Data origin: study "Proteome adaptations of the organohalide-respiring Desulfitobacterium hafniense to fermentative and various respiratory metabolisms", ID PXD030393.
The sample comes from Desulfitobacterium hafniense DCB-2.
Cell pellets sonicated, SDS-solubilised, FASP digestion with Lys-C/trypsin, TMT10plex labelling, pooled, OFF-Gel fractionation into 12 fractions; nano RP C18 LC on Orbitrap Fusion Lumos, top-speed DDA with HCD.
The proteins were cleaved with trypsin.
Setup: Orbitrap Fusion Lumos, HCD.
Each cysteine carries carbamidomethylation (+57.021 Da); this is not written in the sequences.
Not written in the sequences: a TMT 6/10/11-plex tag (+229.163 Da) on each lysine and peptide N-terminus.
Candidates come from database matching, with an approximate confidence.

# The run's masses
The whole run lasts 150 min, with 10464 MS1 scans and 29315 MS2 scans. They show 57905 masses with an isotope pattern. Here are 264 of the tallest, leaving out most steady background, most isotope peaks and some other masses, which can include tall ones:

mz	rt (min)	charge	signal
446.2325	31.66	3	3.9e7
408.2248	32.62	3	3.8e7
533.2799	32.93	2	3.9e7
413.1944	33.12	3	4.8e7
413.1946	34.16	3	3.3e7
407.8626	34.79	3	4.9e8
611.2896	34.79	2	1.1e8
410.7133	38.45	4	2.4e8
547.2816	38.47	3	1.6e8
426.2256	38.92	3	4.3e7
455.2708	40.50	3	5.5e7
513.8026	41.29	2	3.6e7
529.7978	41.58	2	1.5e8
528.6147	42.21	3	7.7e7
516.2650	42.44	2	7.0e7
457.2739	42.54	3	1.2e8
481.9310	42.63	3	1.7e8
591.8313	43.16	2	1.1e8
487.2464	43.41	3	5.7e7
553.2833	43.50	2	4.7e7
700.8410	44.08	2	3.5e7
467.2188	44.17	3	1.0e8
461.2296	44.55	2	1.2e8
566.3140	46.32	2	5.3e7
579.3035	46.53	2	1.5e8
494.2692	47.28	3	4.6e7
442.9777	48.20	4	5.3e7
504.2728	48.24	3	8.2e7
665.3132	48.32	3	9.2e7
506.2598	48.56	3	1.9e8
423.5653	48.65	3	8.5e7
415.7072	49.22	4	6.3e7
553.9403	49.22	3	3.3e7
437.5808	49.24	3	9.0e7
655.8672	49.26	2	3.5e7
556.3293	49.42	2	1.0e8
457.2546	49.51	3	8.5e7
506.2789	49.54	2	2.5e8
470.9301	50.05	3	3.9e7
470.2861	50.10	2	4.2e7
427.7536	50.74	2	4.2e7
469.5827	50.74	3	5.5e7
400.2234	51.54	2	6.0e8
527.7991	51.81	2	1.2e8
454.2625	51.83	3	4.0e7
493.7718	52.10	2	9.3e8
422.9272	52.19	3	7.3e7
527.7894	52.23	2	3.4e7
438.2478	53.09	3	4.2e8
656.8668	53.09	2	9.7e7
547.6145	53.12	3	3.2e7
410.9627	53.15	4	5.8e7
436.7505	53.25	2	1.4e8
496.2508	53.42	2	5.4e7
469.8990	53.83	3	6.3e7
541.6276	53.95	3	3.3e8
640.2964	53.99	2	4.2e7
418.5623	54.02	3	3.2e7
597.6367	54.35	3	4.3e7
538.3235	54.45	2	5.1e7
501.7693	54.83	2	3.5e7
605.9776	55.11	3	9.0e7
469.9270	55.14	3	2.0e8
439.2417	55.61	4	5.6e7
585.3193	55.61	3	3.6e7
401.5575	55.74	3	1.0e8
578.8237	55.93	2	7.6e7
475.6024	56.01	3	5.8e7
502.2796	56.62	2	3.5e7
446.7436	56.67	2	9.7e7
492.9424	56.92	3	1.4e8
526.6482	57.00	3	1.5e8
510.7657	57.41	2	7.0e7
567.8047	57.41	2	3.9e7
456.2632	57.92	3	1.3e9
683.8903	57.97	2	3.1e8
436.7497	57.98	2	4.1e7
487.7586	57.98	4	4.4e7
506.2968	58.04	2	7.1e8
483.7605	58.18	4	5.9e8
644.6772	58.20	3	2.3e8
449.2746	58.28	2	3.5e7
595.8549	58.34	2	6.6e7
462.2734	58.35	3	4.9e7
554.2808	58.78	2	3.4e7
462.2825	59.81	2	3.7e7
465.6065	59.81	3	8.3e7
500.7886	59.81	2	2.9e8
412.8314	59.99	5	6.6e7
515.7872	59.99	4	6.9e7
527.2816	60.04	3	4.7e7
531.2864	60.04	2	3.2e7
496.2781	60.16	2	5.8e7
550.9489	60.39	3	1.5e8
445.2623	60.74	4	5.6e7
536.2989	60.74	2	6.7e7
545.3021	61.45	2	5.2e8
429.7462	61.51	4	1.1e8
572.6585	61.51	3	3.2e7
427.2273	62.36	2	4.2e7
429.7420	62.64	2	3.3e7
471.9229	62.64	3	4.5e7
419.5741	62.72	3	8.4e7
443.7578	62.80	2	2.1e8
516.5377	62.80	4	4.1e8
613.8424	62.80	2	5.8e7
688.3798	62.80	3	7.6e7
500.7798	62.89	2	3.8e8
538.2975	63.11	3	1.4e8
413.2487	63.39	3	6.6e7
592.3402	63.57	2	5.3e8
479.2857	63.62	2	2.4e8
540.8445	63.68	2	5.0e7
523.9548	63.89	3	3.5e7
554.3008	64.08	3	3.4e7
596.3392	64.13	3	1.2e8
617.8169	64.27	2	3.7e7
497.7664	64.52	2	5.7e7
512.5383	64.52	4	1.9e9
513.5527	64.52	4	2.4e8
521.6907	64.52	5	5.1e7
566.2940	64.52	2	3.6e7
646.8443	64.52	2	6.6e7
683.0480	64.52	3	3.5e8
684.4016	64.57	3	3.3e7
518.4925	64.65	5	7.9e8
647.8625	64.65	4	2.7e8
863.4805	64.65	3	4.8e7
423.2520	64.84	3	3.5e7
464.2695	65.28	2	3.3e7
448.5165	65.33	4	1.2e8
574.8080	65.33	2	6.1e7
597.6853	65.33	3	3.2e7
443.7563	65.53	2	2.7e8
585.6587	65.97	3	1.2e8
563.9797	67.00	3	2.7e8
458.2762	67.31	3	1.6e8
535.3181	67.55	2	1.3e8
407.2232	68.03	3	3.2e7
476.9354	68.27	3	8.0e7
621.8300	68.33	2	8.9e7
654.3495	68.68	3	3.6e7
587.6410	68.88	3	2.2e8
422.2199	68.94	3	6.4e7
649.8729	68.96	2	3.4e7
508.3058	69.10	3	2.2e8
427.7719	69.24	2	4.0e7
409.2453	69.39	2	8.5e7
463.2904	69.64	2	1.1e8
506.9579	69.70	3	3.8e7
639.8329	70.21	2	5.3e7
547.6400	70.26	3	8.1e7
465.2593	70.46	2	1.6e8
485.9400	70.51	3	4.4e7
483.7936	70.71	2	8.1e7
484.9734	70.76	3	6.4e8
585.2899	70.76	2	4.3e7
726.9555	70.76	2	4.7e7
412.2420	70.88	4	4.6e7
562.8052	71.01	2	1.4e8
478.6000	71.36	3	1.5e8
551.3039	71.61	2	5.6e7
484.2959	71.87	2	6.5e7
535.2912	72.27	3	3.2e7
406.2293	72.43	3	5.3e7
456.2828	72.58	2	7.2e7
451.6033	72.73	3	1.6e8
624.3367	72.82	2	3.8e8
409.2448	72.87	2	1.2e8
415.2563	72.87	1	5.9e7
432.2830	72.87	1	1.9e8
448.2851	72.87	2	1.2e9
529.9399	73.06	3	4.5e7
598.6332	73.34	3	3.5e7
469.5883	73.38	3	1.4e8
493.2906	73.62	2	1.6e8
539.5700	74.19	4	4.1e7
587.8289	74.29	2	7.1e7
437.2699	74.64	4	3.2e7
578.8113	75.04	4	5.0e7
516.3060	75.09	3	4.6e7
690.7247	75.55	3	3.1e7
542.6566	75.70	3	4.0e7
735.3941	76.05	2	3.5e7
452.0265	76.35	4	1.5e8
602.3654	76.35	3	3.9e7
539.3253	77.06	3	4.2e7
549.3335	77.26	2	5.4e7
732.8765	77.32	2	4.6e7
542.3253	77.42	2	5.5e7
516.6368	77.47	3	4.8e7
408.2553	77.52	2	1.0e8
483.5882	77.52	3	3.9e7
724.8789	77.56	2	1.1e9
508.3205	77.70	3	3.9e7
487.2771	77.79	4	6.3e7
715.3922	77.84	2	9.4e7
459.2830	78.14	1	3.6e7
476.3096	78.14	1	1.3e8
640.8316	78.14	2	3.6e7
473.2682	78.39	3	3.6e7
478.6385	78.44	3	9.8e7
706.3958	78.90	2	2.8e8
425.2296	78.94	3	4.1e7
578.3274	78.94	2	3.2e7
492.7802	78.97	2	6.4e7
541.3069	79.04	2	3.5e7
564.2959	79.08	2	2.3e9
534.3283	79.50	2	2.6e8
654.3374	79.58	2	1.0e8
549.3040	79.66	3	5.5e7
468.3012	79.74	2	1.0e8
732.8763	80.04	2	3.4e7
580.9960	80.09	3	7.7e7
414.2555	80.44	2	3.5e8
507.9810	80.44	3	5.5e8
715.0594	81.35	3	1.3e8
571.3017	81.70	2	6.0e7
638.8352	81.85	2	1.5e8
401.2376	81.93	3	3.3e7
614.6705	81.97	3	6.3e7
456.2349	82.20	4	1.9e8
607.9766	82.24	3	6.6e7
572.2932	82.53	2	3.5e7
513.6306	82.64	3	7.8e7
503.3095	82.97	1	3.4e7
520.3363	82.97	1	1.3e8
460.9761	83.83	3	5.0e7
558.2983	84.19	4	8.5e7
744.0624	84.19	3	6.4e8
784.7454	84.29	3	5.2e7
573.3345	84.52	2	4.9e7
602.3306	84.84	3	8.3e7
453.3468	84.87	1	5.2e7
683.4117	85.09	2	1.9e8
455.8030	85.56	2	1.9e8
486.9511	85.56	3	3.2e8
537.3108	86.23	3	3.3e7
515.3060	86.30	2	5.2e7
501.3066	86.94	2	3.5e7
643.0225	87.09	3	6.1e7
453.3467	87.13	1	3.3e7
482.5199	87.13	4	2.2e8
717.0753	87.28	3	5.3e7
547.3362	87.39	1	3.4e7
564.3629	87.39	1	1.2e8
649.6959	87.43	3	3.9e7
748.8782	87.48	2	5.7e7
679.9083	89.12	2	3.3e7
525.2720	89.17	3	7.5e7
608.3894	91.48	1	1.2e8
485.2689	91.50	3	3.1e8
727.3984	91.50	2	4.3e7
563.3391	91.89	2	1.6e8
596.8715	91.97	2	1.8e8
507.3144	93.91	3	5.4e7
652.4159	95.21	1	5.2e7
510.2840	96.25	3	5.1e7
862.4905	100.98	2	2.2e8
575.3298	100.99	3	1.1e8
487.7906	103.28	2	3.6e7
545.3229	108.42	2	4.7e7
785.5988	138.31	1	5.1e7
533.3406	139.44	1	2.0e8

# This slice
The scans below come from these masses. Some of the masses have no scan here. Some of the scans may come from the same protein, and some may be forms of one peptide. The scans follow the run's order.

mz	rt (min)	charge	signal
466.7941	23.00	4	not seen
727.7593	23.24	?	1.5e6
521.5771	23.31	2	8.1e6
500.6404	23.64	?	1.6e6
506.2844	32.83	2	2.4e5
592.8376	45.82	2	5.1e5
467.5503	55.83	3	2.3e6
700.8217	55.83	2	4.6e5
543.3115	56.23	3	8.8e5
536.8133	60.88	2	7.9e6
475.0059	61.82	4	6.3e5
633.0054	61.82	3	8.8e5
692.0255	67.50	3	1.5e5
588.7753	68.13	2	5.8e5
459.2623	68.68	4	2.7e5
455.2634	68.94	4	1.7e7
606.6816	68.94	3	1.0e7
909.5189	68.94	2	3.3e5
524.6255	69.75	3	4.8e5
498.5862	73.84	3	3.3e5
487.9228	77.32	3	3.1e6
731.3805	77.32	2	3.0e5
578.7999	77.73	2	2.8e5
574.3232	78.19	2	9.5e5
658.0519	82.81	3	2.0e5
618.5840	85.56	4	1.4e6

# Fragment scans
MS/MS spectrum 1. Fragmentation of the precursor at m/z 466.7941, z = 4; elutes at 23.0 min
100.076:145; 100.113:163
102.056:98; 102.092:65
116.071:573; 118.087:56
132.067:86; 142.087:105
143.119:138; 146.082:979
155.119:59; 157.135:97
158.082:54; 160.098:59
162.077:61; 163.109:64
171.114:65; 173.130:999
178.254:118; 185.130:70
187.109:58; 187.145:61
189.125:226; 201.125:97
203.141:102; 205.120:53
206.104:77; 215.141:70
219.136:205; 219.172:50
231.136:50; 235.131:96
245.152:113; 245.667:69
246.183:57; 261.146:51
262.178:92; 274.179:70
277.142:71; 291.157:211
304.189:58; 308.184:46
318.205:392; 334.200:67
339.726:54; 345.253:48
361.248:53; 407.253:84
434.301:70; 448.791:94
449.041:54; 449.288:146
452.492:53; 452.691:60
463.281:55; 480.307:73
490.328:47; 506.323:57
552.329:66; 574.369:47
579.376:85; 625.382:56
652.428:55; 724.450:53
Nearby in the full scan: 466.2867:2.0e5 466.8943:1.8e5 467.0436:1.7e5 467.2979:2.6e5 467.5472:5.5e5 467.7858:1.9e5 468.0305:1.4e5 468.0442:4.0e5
Peptide call: no reliable match

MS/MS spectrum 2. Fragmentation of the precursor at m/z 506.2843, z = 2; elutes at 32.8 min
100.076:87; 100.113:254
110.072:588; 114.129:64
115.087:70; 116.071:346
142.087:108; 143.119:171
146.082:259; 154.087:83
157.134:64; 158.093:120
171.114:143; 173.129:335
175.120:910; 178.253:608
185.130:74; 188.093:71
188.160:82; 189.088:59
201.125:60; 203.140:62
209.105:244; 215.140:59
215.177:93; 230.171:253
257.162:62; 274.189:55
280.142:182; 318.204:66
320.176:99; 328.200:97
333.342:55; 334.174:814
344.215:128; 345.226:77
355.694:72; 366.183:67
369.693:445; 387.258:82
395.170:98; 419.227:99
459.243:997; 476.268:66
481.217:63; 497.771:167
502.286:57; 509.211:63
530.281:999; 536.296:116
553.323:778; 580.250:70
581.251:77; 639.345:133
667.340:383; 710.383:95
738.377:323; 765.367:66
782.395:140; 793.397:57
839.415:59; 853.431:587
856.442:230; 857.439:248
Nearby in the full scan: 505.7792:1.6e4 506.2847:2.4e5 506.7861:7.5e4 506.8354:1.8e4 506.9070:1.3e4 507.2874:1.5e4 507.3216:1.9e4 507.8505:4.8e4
Peptide call: NDAHAVR - confident, 99%
From: Ribonuclease M5 (rnmV, B8FY37)
Ion assignments: 530.281: b3, 459.243: b2, 175.120: y1, 334.174: b4^2, 553.323: y5, 110.072: Imm-H, 369.693: b5^2, 667.340: b4, 738.377: b5, 230.171: whole tag, 209.105: internal AH, 280.142: internal AHA, 143.119: internal AV-28, 497.771: precursor-17^2, 171.114: internal AV, 639.345: a4, 344.215: b1, 158.093: y1-17, 536.296: y5-17, 419.227: b6^2, 395.170: internal DAHA, 328.200: y3-17, 710.383: a5, 345.226: y3, 257.162: y2-17, 502.286: a3, 274.189: y2

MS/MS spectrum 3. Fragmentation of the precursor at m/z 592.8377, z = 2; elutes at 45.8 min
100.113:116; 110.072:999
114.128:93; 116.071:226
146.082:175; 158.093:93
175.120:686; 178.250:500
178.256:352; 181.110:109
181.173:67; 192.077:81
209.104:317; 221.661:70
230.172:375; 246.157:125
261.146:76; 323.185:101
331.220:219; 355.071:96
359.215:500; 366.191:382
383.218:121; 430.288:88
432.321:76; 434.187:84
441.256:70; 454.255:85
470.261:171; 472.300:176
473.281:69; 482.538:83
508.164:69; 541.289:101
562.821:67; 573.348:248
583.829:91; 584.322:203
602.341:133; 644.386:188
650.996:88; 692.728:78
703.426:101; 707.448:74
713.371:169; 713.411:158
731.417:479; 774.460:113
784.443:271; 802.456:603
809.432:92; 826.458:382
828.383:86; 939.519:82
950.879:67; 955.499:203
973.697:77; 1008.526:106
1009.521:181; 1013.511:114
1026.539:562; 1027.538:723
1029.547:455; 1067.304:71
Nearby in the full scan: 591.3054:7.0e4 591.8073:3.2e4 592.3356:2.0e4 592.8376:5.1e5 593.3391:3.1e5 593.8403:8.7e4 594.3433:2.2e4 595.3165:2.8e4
Peptide call: ELTASAHAR - confident, 99%
From: Amidohydrolase (Dhaf_2941, B8FYP1)
Ion assignments: 110.072: Imm-H, 175.120: y1, 802.456: b6, 359.215: b1, 731.417: b5, 826.458: y8, 366.191: y3-17, 230.172: whole tag, 209.104: internal AH, 784.443: b6-18, 573.348: b3, 331.220: a1, 584.322: precursor-17^2, 644.386: b4, 472.300: b2, 470.261: b7^2, 713.371: y7, 713.411: b5-18, 246.157: y2, 383.218: y3, 774.460: a6, 181.110: internal AH-28, 703.426: a5, 541.289: y5, 158.093: y1-17, 809.432: y8-17, 583.829: precursor-18^2, 454.255: y4, 939.519: b7

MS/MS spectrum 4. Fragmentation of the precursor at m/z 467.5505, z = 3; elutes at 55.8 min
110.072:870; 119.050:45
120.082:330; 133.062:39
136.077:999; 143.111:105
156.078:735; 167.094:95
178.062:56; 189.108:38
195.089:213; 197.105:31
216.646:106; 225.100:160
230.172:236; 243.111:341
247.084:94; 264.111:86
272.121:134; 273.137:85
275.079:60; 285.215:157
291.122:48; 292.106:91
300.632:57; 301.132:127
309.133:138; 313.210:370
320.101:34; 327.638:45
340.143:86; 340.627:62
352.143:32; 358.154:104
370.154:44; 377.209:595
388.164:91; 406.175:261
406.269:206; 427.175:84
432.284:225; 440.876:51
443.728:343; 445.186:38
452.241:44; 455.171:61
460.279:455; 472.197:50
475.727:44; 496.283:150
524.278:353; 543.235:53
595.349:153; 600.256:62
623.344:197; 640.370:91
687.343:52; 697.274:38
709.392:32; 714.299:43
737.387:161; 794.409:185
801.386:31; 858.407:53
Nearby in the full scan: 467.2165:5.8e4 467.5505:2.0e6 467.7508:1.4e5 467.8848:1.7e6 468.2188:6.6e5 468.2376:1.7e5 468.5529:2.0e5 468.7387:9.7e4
Peptide call: M[Oxidation]FYNGHYSH - confident, 99%
From: Acetolactate synthase (Dhaf_3617, B8FQU7)
Ion assignments: 136.077: Imm-Y, 110.072: Imm-H, 156.078: y1, 377.209: b1, 460.279: b2-64, 524.278: b2, 243.111: y2, 120.082: Imm-F, 406.175: y3, 230.172: whole tag, 195.089: internal GH, 623.344: b3-64, 794.409: b5-64, 737.387: b4-64, 225.100: y2-18, 496.283: a2, 309.133: internal NGH, 272.121: y4^2, 301.132: internal HY, 358.154: internal GHY, 167.094: internal GH-28, 388.164: y3-18, 273.137: internal HY-28, 600.256: y5, 300.632: y5^2, 858.407: b5, 543.235: y4, 687.343: b3, 472.197: internal YNGH, 714.299: y6, 445.186: internal GHYS, 697.274: y6-17, 801.386: b4

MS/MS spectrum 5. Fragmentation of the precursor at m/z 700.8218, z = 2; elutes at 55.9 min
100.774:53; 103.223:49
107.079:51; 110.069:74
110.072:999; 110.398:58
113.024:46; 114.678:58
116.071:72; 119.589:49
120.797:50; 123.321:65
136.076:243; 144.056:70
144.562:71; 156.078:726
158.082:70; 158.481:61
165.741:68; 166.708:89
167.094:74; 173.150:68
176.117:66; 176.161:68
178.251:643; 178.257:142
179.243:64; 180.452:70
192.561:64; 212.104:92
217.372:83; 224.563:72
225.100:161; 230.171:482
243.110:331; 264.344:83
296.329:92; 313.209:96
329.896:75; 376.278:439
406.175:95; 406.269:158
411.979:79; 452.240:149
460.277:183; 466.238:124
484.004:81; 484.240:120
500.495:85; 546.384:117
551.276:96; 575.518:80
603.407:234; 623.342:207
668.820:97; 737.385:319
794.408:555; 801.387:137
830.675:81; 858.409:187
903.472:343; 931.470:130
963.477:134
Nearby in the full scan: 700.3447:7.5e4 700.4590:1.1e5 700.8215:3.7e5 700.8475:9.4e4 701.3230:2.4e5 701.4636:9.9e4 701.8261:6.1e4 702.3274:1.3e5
The same neutral mass as scan 4, in a different charge state and at about the same time. Shared peaks include scan 4's b4, b5, y1, y2 and y3.
Peptide call: M[Oxidation]FYNGHYSH - confident, 99%
From: Acetolactate synthase (Dhaf_3617, B8FQU7)
Ion assignments: 110.072: Imm-H, 156.078: y1, 794.408: b5-64, 230.171: whole tag, 243.110: y2, 737.385: b4-64, 136.076: Imm-Y, 623.342: b3-64, 858.409: b5, 460.277: b2-64, 225.100: y2-18, 801.387: b4, 931.470: b6-64, 668.820: precursor-64^2, 406.175: y3

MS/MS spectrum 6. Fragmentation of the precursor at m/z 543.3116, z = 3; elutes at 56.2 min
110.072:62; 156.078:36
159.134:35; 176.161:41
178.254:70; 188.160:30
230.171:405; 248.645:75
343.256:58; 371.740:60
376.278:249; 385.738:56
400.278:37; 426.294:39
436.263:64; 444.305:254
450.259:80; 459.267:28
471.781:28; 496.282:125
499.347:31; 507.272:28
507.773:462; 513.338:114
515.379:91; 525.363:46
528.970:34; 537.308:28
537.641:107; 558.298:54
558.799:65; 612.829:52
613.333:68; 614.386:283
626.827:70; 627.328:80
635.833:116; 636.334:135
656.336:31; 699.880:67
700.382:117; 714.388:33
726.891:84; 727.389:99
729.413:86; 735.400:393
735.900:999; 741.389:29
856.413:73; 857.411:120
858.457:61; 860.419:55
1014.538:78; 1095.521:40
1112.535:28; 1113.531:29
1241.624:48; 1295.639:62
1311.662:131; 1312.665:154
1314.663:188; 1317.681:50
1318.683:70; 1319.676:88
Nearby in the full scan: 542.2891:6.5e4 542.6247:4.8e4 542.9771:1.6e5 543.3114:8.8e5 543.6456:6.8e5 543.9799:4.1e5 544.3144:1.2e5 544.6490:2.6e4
Peptide call: IGEIQEDTHK - confident, 99%
From: Methyl-accepting chemotaxis sensory transducer with Cache sensor (Dhaf_0079, B8FY43)
Ion assignments: 230.171: whole tag, 614.386: y3, 376.278: y1, 513.338: y2, 729.413: y4, 627.328: b9^2 13C, 1014.538: b7, 626.827: b9^2, 110.072: Imm-H, 858.457: y5, 343.256: b1, 400.278: b2, 537.308: precursor-18^3

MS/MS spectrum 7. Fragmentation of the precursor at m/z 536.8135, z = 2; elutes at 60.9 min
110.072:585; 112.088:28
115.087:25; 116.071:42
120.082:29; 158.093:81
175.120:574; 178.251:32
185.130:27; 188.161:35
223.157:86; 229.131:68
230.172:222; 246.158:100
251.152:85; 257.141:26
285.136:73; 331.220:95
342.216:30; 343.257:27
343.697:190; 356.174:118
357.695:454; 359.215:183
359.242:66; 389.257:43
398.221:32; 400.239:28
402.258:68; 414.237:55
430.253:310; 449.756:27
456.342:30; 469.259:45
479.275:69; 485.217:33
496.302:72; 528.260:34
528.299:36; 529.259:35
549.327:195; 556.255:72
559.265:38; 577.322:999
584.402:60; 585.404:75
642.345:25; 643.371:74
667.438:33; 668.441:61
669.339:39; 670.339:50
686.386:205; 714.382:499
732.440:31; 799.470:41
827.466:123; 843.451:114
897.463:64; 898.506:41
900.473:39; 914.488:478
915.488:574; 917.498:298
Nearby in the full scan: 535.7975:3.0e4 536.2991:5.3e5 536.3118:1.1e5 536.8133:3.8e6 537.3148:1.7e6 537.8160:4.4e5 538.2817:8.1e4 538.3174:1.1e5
Peptide call: EAFHIAR - confident, 99%
From: Acetolactate synthase (Dhaf_3617, B8FQU7)
Ion assignments: 577.322: b3, 110.072: Imm-H, 175.120: y1, 714.382: b4, 357.695: b4^2, 430.253: b2, 230.172: whole tag, 686.386: a4, 549.327: a3, 359.215: b1, 827.466: b5, 356.174: internal AFH, 246.158: y2, 331.220: a1, 223.157: internal HI-28, 251.152: internal HI, 158.093: y1-17, 643.371: y5, 285.136: internal FH, 496.302: y4, 479.275: y4-17, 402.258: a2, 229.131: y2-17, 359.242: y3, 414.237: b5^2, 469.259: internal AFHI, 799.470: a5, 898.506: b6, 528.299: precursor-17^2, 398.221: internal FHI, 342.216: y3-17, 120.082: Imm-F, 112.088: Imm-R-17, 449.756: b6^2, 185.130: internal IA, 257.141: internal FH-28

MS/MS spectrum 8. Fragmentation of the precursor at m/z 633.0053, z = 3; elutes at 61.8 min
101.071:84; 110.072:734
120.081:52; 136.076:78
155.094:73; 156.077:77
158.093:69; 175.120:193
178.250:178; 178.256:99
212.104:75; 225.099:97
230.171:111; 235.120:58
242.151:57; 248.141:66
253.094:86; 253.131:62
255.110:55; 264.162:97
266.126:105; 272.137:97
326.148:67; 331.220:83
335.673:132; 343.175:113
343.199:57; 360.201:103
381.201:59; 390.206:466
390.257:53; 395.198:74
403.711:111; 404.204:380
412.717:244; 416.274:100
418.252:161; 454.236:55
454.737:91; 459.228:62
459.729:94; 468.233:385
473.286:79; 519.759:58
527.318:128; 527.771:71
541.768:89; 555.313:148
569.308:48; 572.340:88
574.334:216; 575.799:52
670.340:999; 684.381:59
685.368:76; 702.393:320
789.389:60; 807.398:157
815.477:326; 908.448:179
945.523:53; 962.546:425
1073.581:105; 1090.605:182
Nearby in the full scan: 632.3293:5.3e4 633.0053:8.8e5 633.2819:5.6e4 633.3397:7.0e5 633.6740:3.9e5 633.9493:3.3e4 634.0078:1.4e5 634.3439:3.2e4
Peptide call: TSHDHQFIQTIANR - confident, 99%
From: ABC transporter related (Dhaf_1560, B8FP85)
Ion assignments: 670.340: b4, 110.072: Imm-H, 962.546: y8, 468.233: b6^2, 404.204: b5^2, 815.477: y7, 702.393: y6, 574.334: y5, 175.120: y1, 1090.605: y9, 418.252: b2, 807.398: b5, 555.313: b3, 335.673: b4^2, 527.318: a3, 343.175: y3-17, 230.171: whole tag, 1073.581: y9-17, 266.126: internal HQ, 360.201: y3, 272.137: y2-17, 225.099: internal SH, 541.768: b7^2, 253.094: internal HD, 101.071: Imm-Q, 331.220: b1, 473.286: y4, 685.368: y6-17, 395.198: b5-18^2, 158.093: y1-17, 459.228: b6-18^2, 789.389: b5-18, 684.381: y6-18, 343.199: internal IQT, 242.151: internal IQ, 390.257: a2, 945.523: y8-17, 120.081: Imm-F

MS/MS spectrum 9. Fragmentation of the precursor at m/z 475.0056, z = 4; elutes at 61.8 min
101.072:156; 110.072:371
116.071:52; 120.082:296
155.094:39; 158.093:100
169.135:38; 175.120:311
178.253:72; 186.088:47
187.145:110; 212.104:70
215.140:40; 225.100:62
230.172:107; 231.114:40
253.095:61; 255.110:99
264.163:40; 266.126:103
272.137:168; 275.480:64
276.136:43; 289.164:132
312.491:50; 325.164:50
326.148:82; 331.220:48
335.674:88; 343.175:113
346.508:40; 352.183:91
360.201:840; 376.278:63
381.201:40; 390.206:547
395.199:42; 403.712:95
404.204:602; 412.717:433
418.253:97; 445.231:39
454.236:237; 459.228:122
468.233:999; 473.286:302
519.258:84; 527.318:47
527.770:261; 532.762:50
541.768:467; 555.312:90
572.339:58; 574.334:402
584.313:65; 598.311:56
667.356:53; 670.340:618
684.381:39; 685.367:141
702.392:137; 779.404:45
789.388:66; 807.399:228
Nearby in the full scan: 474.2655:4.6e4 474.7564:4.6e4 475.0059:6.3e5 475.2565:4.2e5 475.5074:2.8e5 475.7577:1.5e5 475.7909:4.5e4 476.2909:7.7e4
Same neutral mass as scan 8, in a different charge state and at about the same time. Shared peaks include scan 8's b5^2, b6^2, b7^2, y1, y3, y4, y5 and y6.
Peptide call: TSHDHQFIQTIANR - confident, 99%
From: ABC transporter related (Dhaf_1560, B8FP85)
Ion assignments: 468.233: b6^2, 360.201: y3, 670.340: b4, 404.204: b5^2, 541.768: b7^2, 574.334: y5, 110.072: Imm-H, 175.120: y1, 473.286: y4, 120.082: Imm-F, 807.399: b5, 272.137: y2-17, 101.072: Imm-Q, 685.367: y6-17, 702.392: y6, 289.164: y2, 459.228: b6-18^2, 343.175: y3-17, 187.145: internal TI-28, 230.172: whole tag, 266.126: internal HQ, 158.093: y1-17, 418.253: b2, 555.312: b3, 335.674: b4^2, 789.388: b5-18, 225.100: internal SH, 253.095: internal HD, 598.311: b8^2, 532.762: b7-18^2, 312.491: b6^3, 331.220: b1, 527.318: a3, 186.088: internal AN, 779.404: a5, 276.136: internal QF, 395.199: b5-18^2, 215.140: internal TI, 684.381: y6-18

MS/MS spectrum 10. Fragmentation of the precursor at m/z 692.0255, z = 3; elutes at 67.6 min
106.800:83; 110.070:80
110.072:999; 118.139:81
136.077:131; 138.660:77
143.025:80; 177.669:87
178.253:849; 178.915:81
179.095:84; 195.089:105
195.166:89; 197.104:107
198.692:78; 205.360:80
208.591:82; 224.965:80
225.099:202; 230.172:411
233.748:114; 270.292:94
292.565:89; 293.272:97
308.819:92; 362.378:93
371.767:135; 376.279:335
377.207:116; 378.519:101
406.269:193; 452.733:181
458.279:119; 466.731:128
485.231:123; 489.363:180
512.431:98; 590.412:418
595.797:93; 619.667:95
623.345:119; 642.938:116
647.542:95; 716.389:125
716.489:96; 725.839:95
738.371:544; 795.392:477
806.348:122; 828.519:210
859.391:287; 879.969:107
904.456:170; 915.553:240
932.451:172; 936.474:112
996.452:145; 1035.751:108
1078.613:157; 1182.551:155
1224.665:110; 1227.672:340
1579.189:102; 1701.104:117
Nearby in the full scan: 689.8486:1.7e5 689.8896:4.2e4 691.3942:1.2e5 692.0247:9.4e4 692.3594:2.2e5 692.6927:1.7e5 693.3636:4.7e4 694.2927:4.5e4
Peptide call: M[Oxidation]FYN[Deamidated]GHYSHTTLK - fairly confident, 90%
From: Acetolactate synthase (Dhaf_3617, B8FQU7)
Ion assignments: 110.072: Imm-H, 738.371: b4-64, 795.392: b5-64, 590.412: y3, 230.172: whole tag, 376.279: y1, 859.391: b5, 915.553: y6, 828.519: y5, 489.363: y2, 932.451: b6-64, 1078.613: y7, 1182.551: b8-64, 996.452: b6, 136.077: Imm-Y, 623.345: b3-64, 458.279: y6^2, 377.207: b1

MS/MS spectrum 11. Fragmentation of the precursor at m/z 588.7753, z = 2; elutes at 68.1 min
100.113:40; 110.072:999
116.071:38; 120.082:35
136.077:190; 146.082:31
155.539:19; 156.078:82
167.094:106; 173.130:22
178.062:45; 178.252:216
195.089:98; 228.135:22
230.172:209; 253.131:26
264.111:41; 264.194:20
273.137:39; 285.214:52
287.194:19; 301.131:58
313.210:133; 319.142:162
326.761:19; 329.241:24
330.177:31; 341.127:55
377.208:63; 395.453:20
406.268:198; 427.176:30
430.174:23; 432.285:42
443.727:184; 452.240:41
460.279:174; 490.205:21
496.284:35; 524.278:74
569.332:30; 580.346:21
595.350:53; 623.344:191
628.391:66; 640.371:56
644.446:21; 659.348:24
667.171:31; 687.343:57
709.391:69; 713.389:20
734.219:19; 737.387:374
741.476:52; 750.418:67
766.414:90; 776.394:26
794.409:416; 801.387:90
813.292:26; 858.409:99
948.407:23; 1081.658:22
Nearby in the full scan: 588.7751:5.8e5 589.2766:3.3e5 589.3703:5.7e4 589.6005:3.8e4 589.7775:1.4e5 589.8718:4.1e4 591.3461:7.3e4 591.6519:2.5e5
Peptide call: M[Oxidation]FYNGHY - tentative, 40%
From: Acetolactate synthase (Dhaf_3617, B8FQU7), if the peptide is right
Ion assignments: 110.072: Imm-H, 794.409: b5-64, 737.387: b4-64, 230.172: whole tag, 623.344: b3-64, 136.077: Imm-Y, 460.279: b2-64, 319.142: y2, 858.409: b5, 801.387: b4, 524.278: b2, 377.208: b1, 301.131: y2-18, 687.343: b3, 120.082: Imm-F, 496.284: a2, 659.348: a3, 490.205: y4

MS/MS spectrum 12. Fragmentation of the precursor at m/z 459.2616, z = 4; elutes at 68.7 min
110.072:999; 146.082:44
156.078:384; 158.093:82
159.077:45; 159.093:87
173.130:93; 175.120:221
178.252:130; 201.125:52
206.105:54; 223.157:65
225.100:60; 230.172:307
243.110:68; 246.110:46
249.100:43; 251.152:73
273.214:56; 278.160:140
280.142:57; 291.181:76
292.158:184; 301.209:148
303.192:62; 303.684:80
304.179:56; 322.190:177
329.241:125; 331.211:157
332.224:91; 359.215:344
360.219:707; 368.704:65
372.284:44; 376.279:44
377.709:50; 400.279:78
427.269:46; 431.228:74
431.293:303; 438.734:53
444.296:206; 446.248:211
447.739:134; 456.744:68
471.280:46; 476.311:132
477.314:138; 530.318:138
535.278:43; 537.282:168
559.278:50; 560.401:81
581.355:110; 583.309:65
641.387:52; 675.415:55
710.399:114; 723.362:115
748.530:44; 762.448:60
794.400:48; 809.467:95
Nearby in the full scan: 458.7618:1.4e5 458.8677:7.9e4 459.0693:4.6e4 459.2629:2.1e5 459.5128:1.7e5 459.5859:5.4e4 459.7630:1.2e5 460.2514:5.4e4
Peptide call: AVNH[Oxidation]SASLVEHLGVR - doubtful, 35%
From: Methyl-accepting chemotaxis sensory transducer with Cache sensor (Dhaf_0079, B8FY43), if the peptide is right
Ion assignments: 110.072: Imm-H, 230.172: whole tag, 175.120: y1, 444.296: y4, 331.211: y3, 301.209: b1, 447.739: b7-18^2, 710.399: y6, 581.355: y5, 809.467: y7, 158.093: y1-17, 400.279: b2, 291.181: y5^2, 456.744: b7^2, 368.704: b5-18^2, 273.214: a1, 377.709: b5^2, 246.110: internal SAS, 427.269: y4-17, 372.284: a2

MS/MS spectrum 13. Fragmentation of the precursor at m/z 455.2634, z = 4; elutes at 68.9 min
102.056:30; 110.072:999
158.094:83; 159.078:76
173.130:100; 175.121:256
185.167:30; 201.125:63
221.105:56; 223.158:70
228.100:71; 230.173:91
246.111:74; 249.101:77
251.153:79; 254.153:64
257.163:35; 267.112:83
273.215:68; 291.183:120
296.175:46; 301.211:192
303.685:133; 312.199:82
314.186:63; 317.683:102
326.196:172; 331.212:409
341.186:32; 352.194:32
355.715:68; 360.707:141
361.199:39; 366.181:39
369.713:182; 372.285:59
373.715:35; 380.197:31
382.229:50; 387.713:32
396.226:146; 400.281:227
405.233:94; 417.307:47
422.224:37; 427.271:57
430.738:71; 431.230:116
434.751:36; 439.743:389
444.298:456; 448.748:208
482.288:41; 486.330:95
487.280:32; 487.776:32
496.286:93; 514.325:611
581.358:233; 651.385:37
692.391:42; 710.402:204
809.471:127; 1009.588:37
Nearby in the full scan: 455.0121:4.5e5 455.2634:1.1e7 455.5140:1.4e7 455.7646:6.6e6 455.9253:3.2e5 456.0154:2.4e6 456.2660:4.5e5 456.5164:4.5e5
Peptide call: AVNHSASLVEHLGVR - confident, 99%
From: Methyl-accepting chemotaxis sensory transducer with Cache sensor (Dhaf_0079, B8FY43)
Ion assignments: 110.072: Imm-H, 514.325: b3, 444.298: y4, 331.212: y3, 439.743: b7-18^2, 175.121: y1, 581.358: y5, 400.281: b2, 448.748: b7^2, 710.402: y6, 301.211: b1, 369.713: b5^2, 326.196: b4^2, 396.226: b6-18^2, 360.707: b5-18^2, 809.471: y7, 291.183: y5^2, 317.683: b4-17^2, 173.130: internal SL-28, 486.330: a3, 405.233: b6^2, 496.286: b8-18^2, 230.173: whole tag, 267.112: internal EH, 158.094: y1-17, 251.153: internal HL, 249.101: internal EH-18, 159.078: internal SA, 246.111: internal SAS, 228.100: internal SAS-18, 223.158: internal HL-28, 273.215: a1, 201.125: internal SL, 314.186: y3-17, 372.285: a2, 427.271: y4-17, 692.391: y6-18, 366.181: internal VEH, 361.199: b5-17^2, 1009.588: y9, 651.385: b4, 257.163: y2-17, 380.197: internal EHL, 102.056: Imm-E

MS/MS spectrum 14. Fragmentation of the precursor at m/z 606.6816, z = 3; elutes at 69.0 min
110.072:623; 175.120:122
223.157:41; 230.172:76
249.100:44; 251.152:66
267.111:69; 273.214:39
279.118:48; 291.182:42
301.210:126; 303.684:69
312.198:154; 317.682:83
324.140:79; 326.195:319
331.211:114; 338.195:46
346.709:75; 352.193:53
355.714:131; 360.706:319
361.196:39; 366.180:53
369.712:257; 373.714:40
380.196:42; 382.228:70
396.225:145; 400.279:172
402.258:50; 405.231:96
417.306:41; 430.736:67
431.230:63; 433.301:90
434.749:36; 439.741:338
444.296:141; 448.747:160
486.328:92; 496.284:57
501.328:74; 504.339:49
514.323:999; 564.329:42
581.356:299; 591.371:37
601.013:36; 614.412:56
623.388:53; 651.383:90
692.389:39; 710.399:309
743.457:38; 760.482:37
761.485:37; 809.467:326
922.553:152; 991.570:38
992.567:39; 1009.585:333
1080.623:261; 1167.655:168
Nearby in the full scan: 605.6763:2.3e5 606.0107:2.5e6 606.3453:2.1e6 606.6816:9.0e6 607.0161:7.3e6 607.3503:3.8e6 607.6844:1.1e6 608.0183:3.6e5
Same neutral mass as scan 13, at another charge and at about the same time. Recurring here: scan 13's y1, y3, y4, y5, y5^2, y6, y7 and y9.
Peptide call: AVNHSASLVEHLGVR - confident, 99%
From: Methyl-accepting chemotaxis sensory transducer with Cache sensor (Dhaf_0079, B8FY43)
Ion assignments: 514.323: b3, 110.072: Imm-H, 439.741: b7-18^2, 1009.585: y9, 809.467: y7, 326.195: b4^2, 360.706: b5-18^2, 710.399: y6, 581.356: y5, 1080.623: y10, 369.712: b5^2, 400.279: b2, 1167.655: y11, 448.747: b7^2, 922.553: y8, 396.225: b6-18^2, 444.296: y4, 301.210: b1, 175.120: y1, 331.211: y3, 405.231: b6^2, 486.328: a3, 651.383: b4, 317.682: b4-17^2, 230.172: whole tag, 267.111: internal EH, 251.152: internal HL, 496.284: b8-18^2, 623.388: a4, 366.180: internal VEH, 249.100: internal EH-18, 380.196: internal EHL, 564.329: y5-17, 291.182: y5^2, 223.157: internal HL-28, 992.567: y9-17, 361.196: b5-17^2, 692.389: y6-18, 273.214: a1, 601.013: precursor-17^3

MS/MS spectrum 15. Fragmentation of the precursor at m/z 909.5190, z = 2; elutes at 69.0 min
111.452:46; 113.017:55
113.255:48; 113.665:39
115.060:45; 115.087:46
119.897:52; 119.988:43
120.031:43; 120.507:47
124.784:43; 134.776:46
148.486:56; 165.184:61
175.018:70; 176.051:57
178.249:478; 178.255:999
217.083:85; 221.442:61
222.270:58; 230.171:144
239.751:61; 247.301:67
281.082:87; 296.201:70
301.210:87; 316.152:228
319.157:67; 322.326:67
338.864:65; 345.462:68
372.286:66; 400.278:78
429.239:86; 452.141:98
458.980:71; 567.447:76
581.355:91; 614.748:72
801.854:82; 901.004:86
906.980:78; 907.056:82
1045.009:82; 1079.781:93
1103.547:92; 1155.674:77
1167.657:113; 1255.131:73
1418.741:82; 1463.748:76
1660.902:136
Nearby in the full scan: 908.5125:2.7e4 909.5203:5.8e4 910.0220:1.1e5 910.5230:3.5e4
Same neutral mass as scan 14, in a different charge state and at about the same time. The peaks in common include scan 14's b1, b2, y5 and y11.
Peptide call: AVNHSASLVEHLGVR - fairly confident, 90%
From: Methyl-accepting chemotaxis sensory transducer with Cache sensor (Dhaf_0079, B8FY43)
Ion assignments: 230.171: whole tag, 1167.657: y11, 581.355: y5, 301.210: b1, 901.004: precursor-17^2, 1418.741: y13, 400.278: b2, 372.286: a2

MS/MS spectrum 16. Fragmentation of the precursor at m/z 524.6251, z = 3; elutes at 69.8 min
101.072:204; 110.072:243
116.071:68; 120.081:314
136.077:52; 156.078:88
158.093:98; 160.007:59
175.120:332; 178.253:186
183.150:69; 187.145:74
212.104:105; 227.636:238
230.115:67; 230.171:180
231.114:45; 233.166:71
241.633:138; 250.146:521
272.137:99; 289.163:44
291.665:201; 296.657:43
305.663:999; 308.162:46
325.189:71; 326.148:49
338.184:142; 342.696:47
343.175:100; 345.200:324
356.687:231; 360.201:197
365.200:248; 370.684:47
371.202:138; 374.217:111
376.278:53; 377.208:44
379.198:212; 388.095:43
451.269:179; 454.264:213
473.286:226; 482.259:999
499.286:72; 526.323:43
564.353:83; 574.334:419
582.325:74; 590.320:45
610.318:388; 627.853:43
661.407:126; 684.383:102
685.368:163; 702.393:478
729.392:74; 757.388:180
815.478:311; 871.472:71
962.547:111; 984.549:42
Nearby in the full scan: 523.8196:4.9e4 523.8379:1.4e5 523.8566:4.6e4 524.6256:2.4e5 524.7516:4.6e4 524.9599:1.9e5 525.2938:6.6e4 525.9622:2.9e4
Against scan 9, this peptide measures about 325.14 Da lighter. Recurring here: scan 9's y1, y2, y3, y4, y5 and y6. Shifted by that mass, divided by the ion's charge: scan 9's b4 to 345.200 (b1 here), b5 to 482.259 (b2 here), b5^2 to 241.633 (b2^2 here), b6^2 to 305.663 (b3^2 here), b7^2 to 379.198 (b4^2 here).
Peptide call: DHQFIQTIANR - confident, 99%
From: ABC transporter related (Dhaf_1560, B8FP85)
Ion assignments: 482.259: b2, 305.663: b3^2, 702.393: y6, 574.334: y5, 610.318: b3, 175.120: y1, 345.200: b1, 120.081: Imm-F, 815.478: y7, 110.072: Imm-H, 473.286: y4, 454.264: a2, 379.198: b4^2, 101.072: Imm-Q, 360.201: y3, 230.171: whole tag, 757.388: b4, 685.368: y6-17, 241.633: b2^2, 962.547: y8, 212.104: internal QT-18, 684.383: y6-18, 343.175: y3-17, 272.137: y2-17, 158.093: y1-17, 729.392: a4, 582.325: a3, 230.115: internal QT, 342.696: y6-18^2, 370.684: b4-17^2, 289.163: y2, 296.657: b3-18^2

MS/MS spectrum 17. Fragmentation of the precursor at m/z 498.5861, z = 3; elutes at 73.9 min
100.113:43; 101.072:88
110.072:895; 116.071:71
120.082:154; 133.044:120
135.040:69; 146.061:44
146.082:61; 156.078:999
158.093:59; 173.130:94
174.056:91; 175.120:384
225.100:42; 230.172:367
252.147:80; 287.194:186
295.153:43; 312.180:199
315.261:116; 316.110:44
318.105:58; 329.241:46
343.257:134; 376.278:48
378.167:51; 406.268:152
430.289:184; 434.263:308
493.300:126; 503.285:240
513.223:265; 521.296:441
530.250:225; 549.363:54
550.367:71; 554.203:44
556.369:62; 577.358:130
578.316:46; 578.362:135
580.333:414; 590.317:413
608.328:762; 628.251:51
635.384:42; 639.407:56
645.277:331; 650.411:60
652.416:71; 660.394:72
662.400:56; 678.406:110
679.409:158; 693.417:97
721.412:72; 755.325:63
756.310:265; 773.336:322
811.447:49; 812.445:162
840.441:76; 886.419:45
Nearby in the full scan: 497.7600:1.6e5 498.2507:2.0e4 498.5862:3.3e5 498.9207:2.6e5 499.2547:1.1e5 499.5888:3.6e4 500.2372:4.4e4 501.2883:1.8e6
Peptide call: GFSSLQDW[Dioxidation]HR - fairly confident, 90%
From: Amidohydrolase (Dhaf_2941, B8FYP1)
Ion assignments: 110.072: Imm-H, 608.328: b4, 521.296: b3, 580.333: a4, 590.317: b4-18, 175.120: y1, 230.172: whole tag, 645.277: y4, 773.336: y5, 434.263: b2, 513.223: y3-17, 756.310: y5-17, 503.285: b3-18, 530.250: y3, 312.180: y2, 287.194: b1, 120.082: Imm-F, 406.268: a2, 493.300: a3, 693.417: a5, 101.072: Imm-Q, 721.412: b5, 755.325: y5-18, 158.093: y1-17, 378.167: y5-18^2, 628.251: y4-17, 886.419: y6, 295.153: y2-17

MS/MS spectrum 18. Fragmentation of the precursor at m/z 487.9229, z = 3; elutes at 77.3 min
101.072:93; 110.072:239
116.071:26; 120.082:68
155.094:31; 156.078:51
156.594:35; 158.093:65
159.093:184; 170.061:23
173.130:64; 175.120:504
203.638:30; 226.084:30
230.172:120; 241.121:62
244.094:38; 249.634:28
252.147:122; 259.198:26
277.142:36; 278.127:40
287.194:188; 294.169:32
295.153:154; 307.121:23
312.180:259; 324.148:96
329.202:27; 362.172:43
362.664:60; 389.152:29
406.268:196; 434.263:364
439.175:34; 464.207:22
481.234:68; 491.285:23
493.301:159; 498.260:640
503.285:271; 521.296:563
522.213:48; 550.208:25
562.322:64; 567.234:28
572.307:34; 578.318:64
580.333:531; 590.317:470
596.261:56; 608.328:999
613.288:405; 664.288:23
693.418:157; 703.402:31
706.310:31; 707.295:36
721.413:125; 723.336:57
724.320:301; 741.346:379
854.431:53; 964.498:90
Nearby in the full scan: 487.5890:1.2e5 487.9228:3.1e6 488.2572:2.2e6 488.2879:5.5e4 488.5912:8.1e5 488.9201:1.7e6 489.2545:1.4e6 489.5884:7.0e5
Against scan 17, this peptide measures about 31.99 Da lighter. Shared peaks include scan 17's b1, b2, b3, b4, b5, y1 and y2. Shifted by that mass: scan 17's y3 to 498.260, y4 to 613.288, y5 to 741.346, y6 to 854.431.
Peptide call: GFSSLQDWHR - confident, 99%
From: Amidohydrolase (Dhaf_2941, B8FYP1)
Ion assignments: 608.328: b4, 498.260: y3, 521.296: b3, 580.333: a4, 175.120: y1, 590.317: b4-18, 613.288: y4, 741.346: y5, 434.263: b2, 724.320: y5-17, 503.285: b3-18, 312.180: y2, 110.072: Imm-H, 406.268: a2, 287.194: b1, 159.093: Imm-W, 493.301: a3, 693.418: a5, 295.153: y2-17, 721.413: b5, 230.172: whole tag, 324.148: internal WH, 101.072: Imm-Q, 964.498: b7, 481.234: y3-17, 120.082: Imm-F, 158.093: y1-17, 241.121: y3-17^2, 362.664: y5-17^2, 723.336: y5-18, 596.261: y4-17, 854.431: y6, 362.172: y5-18^2, 244.094: internal QD, 156.594: y2^2, 439.175: internal DWH, 294.169: y2-18, 703.402: b5-18, 249.634: y3^2, 567.234: internal QDWH, 259.198: a1

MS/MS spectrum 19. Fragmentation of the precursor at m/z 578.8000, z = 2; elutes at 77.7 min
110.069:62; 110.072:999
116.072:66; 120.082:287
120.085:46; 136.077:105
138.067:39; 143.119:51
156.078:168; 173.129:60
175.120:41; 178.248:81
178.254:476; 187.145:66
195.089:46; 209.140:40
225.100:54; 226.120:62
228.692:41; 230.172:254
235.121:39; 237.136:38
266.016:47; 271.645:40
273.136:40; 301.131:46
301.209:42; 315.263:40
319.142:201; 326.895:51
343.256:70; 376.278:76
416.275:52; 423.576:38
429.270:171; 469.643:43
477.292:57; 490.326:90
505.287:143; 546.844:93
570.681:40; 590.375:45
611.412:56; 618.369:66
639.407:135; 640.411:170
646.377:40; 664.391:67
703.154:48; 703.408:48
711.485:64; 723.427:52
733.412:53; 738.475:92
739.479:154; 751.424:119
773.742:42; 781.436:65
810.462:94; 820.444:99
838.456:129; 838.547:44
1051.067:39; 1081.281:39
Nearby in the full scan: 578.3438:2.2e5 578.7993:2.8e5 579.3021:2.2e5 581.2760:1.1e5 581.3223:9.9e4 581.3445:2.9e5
Peptide call: LFSSSSHY - fairly confident, 95%
From: Transcriptional regulator, CdaR (Dhaf_2331, B8FTC8)
Ion assignments: 110.072: Imm-H, 120.082: Imm-F, 230.172: whole tag, 319.142: y2, 838.456: b6, 751.424: b5, 136.077: Imm-Y, 820.444: b6-18, 810.462: a6, 490.326: b2, 343.256: b1, 664.391: b4, 733.412: b5-18, 723.427: a5, 301.131: y2-18, 646.377: b4-18, 315.263: a1

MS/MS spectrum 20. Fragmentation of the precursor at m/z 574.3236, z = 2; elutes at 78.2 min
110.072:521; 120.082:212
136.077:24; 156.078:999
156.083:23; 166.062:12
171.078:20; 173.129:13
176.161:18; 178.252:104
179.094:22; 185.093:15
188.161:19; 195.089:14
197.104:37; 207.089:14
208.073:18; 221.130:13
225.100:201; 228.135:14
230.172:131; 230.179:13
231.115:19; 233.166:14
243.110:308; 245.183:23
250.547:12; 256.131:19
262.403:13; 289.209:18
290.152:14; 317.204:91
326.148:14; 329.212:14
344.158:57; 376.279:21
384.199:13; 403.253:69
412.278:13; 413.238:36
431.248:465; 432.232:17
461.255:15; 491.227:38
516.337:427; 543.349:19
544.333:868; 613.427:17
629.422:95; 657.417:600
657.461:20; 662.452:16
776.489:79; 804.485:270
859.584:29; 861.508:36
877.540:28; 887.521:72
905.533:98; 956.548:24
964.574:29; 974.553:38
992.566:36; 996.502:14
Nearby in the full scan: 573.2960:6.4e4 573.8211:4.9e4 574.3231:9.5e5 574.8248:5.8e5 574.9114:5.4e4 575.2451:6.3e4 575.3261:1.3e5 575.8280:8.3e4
Peptide call: SNIIFTSH - confident, 99%
From: ABC transporter related (Dhaf_1560, B8FP85)
Ion assignments: 156.078: y1, 544.333: b3, 657.417: b4, 110.072: Imm-H, 431.248: b2, 516.337: a3, 243.110: y2, 804.485: b5, 120.082: Imm-F, 225.100: y2-18, 230.172: whole tag, 905.533: b6, 629.422: a4, 317.204: b1, 776.489: a5, 887.521: b6-18, 403.253: a2, 344.158: y3, 974.553: b7-18, 491.227: y4, 413.238: b2-18, 992.566: b7, 964.574: a7, 877.540: a6, 289.209: a1, 326.148: y3-18, 228.135: internal NI

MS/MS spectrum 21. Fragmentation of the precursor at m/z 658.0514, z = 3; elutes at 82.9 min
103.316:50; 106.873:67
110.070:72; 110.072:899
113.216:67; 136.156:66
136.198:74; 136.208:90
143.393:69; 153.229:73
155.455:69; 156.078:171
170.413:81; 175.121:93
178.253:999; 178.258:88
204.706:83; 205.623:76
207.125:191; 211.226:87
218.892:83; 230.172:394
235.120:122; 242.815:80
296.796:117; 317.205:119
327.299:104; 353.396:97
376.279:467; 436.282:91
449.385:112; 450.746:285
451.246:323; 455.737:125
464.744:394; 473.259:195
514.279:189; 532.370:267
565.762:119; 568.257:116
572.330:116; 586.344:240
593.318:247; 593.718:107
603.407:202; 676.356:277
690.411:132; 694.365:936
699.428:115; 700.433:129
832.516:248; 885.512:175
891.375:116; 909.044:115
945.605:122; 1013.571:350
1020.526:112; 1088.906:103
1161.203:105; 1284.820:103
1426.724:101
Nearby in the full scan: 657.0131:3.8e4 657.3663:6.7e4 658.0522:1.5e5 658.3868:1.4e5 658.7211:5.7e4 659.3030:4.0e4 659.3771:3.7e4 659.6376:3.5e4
Peptide call: SFETPHVLTQAGVK - confident, 99%
From: Amidohydrolase (Dhaf_1389, B8G2C7)
Ion assignments: 694.365: b4, 110.072: Imm-H, 376.279: y1, 230.172: whole tag, 464.744: b6^2, 676.356: b4-18, 532.370: y3, 832.516: y6, 593.318: b3, 603.407: y4, 207.125: internal PH-28, 514.279: b7^2, 455.737: b6-18^2, 945.605: y7, 235.120: internal PH, 317.205: b1, 436.282: a2

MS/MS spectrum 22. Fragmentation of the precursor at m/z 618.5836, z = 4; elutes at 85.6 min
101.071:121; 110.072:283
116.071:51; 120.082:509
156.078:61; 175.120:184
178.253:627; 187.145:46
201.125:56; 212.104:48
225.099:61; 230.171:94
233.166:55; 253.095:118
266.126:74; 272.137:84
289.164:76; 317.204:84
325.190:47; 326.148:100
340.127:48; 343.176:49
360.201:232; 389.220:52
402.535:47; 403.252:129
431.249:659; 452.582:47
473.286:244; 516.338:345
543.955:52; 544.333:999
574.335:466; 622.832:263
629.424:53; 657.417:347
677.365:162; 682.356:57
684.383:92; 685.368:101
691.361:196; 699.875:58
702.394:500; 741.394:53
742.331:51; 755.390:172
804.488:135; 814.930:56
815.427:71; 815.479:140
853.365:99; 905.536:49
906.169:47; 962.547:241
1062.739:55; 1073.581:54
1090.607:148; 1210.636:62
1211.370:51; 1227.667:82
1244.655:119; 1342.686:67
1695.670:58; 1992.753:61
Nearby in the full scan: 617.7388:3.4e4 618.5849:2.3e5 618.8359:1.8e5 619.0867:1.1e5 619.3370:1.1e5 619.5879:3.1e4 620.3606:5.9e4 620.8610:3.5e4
Against scan 8, this peptide measures about 574.31 Da heavier. Shared peaks include that scan's y1, y3, y4, y5, y6, y7, y8 and y9. Moved by the same mass, divided by the ion's charge: that scan's b1 to 905.536 (b6 here), b4 to 1244.655 (b9 here), b4^2 to 622.832 (b9^2 here), b5^2 to 691.361 (b10^2 here), b6^2 to 755.390 (b11^2 here).
Peptide call: SNIIFTSHDHQFIQTIANR - confident, 99%
From: ABC transporter related (Dhaf_1560, B8FP85)
Ion assignments: 544.333: b3, 431.249: b2, 120.082: Imm-F, 702.394: y6, 574.335: y5, 657.417: b4, 516.338: a3, 110.072: Imm-H, 622.832: b9^2, 473.286: y4, 962.547: y8, 360.201: y3, 691.361: b10^2, 175.120: y1, 755.390: b11^2, 1090.607: y9, 815.479: y7, 804.488: b5, 403.252: a2, 101.071: Imm-Q, 1244.655: b9, 253.095: internal HD, 685.368: y6-17, 326.148: internal TSH, 230.171: whole tag, 684.383: y6-18, 317.204: b1, 272.137: y2-17, 1227.667: y10, 289.164: y2, 266.126: internal HQ, 1342.686: y11, 1210.636: y10-17, 225.099: internal SH, 682.356: b10-18^2, 1073.581: y9-17, 629.424: a4, 389.220: internal QFI, 905.536: b6, 343.176: y3-17, 340.127: internal SHD

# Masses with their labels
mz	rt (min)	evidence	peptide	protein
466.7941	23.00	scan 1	not assigned	-
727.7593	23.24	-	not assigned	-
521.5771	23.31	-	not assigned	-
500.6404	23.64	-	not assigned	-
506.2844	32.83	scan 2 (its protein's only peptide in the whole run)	NDAHAVR	rnmV (rests on one peptide)
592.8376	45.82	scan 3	ELTASAHAR	Amidohydrolase (B8FYP1)
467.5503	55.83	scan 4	M[Oxidation]FYNGHYSH	Acetolactate synthase (B8FQU7)
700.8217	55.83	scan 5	M[Oxidation]FYNGHYSH	Acetolactate synthase (B8FQU7)
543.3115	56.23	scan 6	IGEIQEDTHK	Methyl-accepting chemotaxis sensory transducer with Cache sensor (B8FY43)
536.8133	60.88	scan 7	EAFHIAR	Acetolactate synthase (B8FQU7)
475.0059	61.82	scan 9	TSHDHQFIQTIANR	ABC transporter related (B8FP85)
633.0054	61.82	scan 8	TSHDHQFIQTIANR	ABC transporter related (B8FP85)
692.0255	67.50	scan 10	M[Oxidation]FYN[Deamidated]GHYSHTTLK	Acetolactate synthase (B8FQU7)
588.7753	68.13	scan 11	M[Oxidation]FYNGHY (only a guess)	Acetolactate synthase (B8FQU7), if the peptide is right
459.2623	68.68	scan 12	AVNH[Oxidation]SASLVEHLGVR (only a guess)	Methyl-accepting chemotaxis sensory transducer with Cache sensor (B8FY43), if the peptide is right
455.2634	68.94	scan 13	AVNHSASLVEHLGVR	Methyl-accepting chemotaxis sensory transducer with Cache sensor (B8FY43)
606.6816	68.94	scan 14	AVNHSASLVEHLGVR	Methyl-accepting chemotaxis sensory transducer with Cache sensor (B8FY43)
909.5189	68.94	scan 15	AVNHSASLVEHLGVR	Methyl-accepting chemotaxis sensory transducer with Cache sensor (B8FY43)
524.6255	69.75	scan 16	DHQFIQTIANR	ABC transporter related (B8FP85)
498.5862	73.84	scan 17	GFSSLQDW[Dioxidation]HR	Amidohydrolase (B8FYP1)
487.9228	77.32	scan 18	GFSSLQDWHR	Amidohydrolase (B8FYP1)
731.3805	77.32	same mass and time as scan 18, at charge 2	GFSSLQDWHR	Amidohydrolase (B8FYP1)
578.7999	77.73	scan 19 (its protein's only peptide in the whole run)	LFSSSSHY	Transcriptional regulator, CdaR (B8FTC8) (rests on one peptide)
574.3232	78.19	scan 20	SNIIFTSH	ABC transporter related (B8FP85)
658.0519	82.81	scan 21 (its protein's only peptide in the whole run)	SFETPHVLTQAGVK	Amidohydrolase (B8G2C7) (rests on one peptide)
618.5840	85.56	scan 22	SNIIFTSHDHQFIQTIANR	ABC transporter related (B8FP85)

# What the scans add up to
- Scans 3, 17 and 18: 2 peptides of Amidohydrolase (Dhaf_2941, B8FYP1). These scans cover residues 171-180 and 221-229 of its 390 residues.
- Scans 4, 5, 7 and 10: 3 peptides of Acetolactate synthase (Dhaf_3617, B8FQU7). These scans cover residues 142-148 and 483-495 of its 563 residues. Scan 11 may belong here too.
- Scans 6, 13, 14 and 15: 2 peptides of Methyl-accepting chemotaxis sensory transducer with Cache sensor (Dhaf_0079, B8FY43). These scans cover residues 386-400 and 464-473 of its 588 residues. Scan 12 may belong here too.
- Scans 8, 9, 16, 20 and 22: 4 peptides of ABC transporter related (Dhaf_1560, B8FP85). These scans cover residues 510-528 of its 554 residues.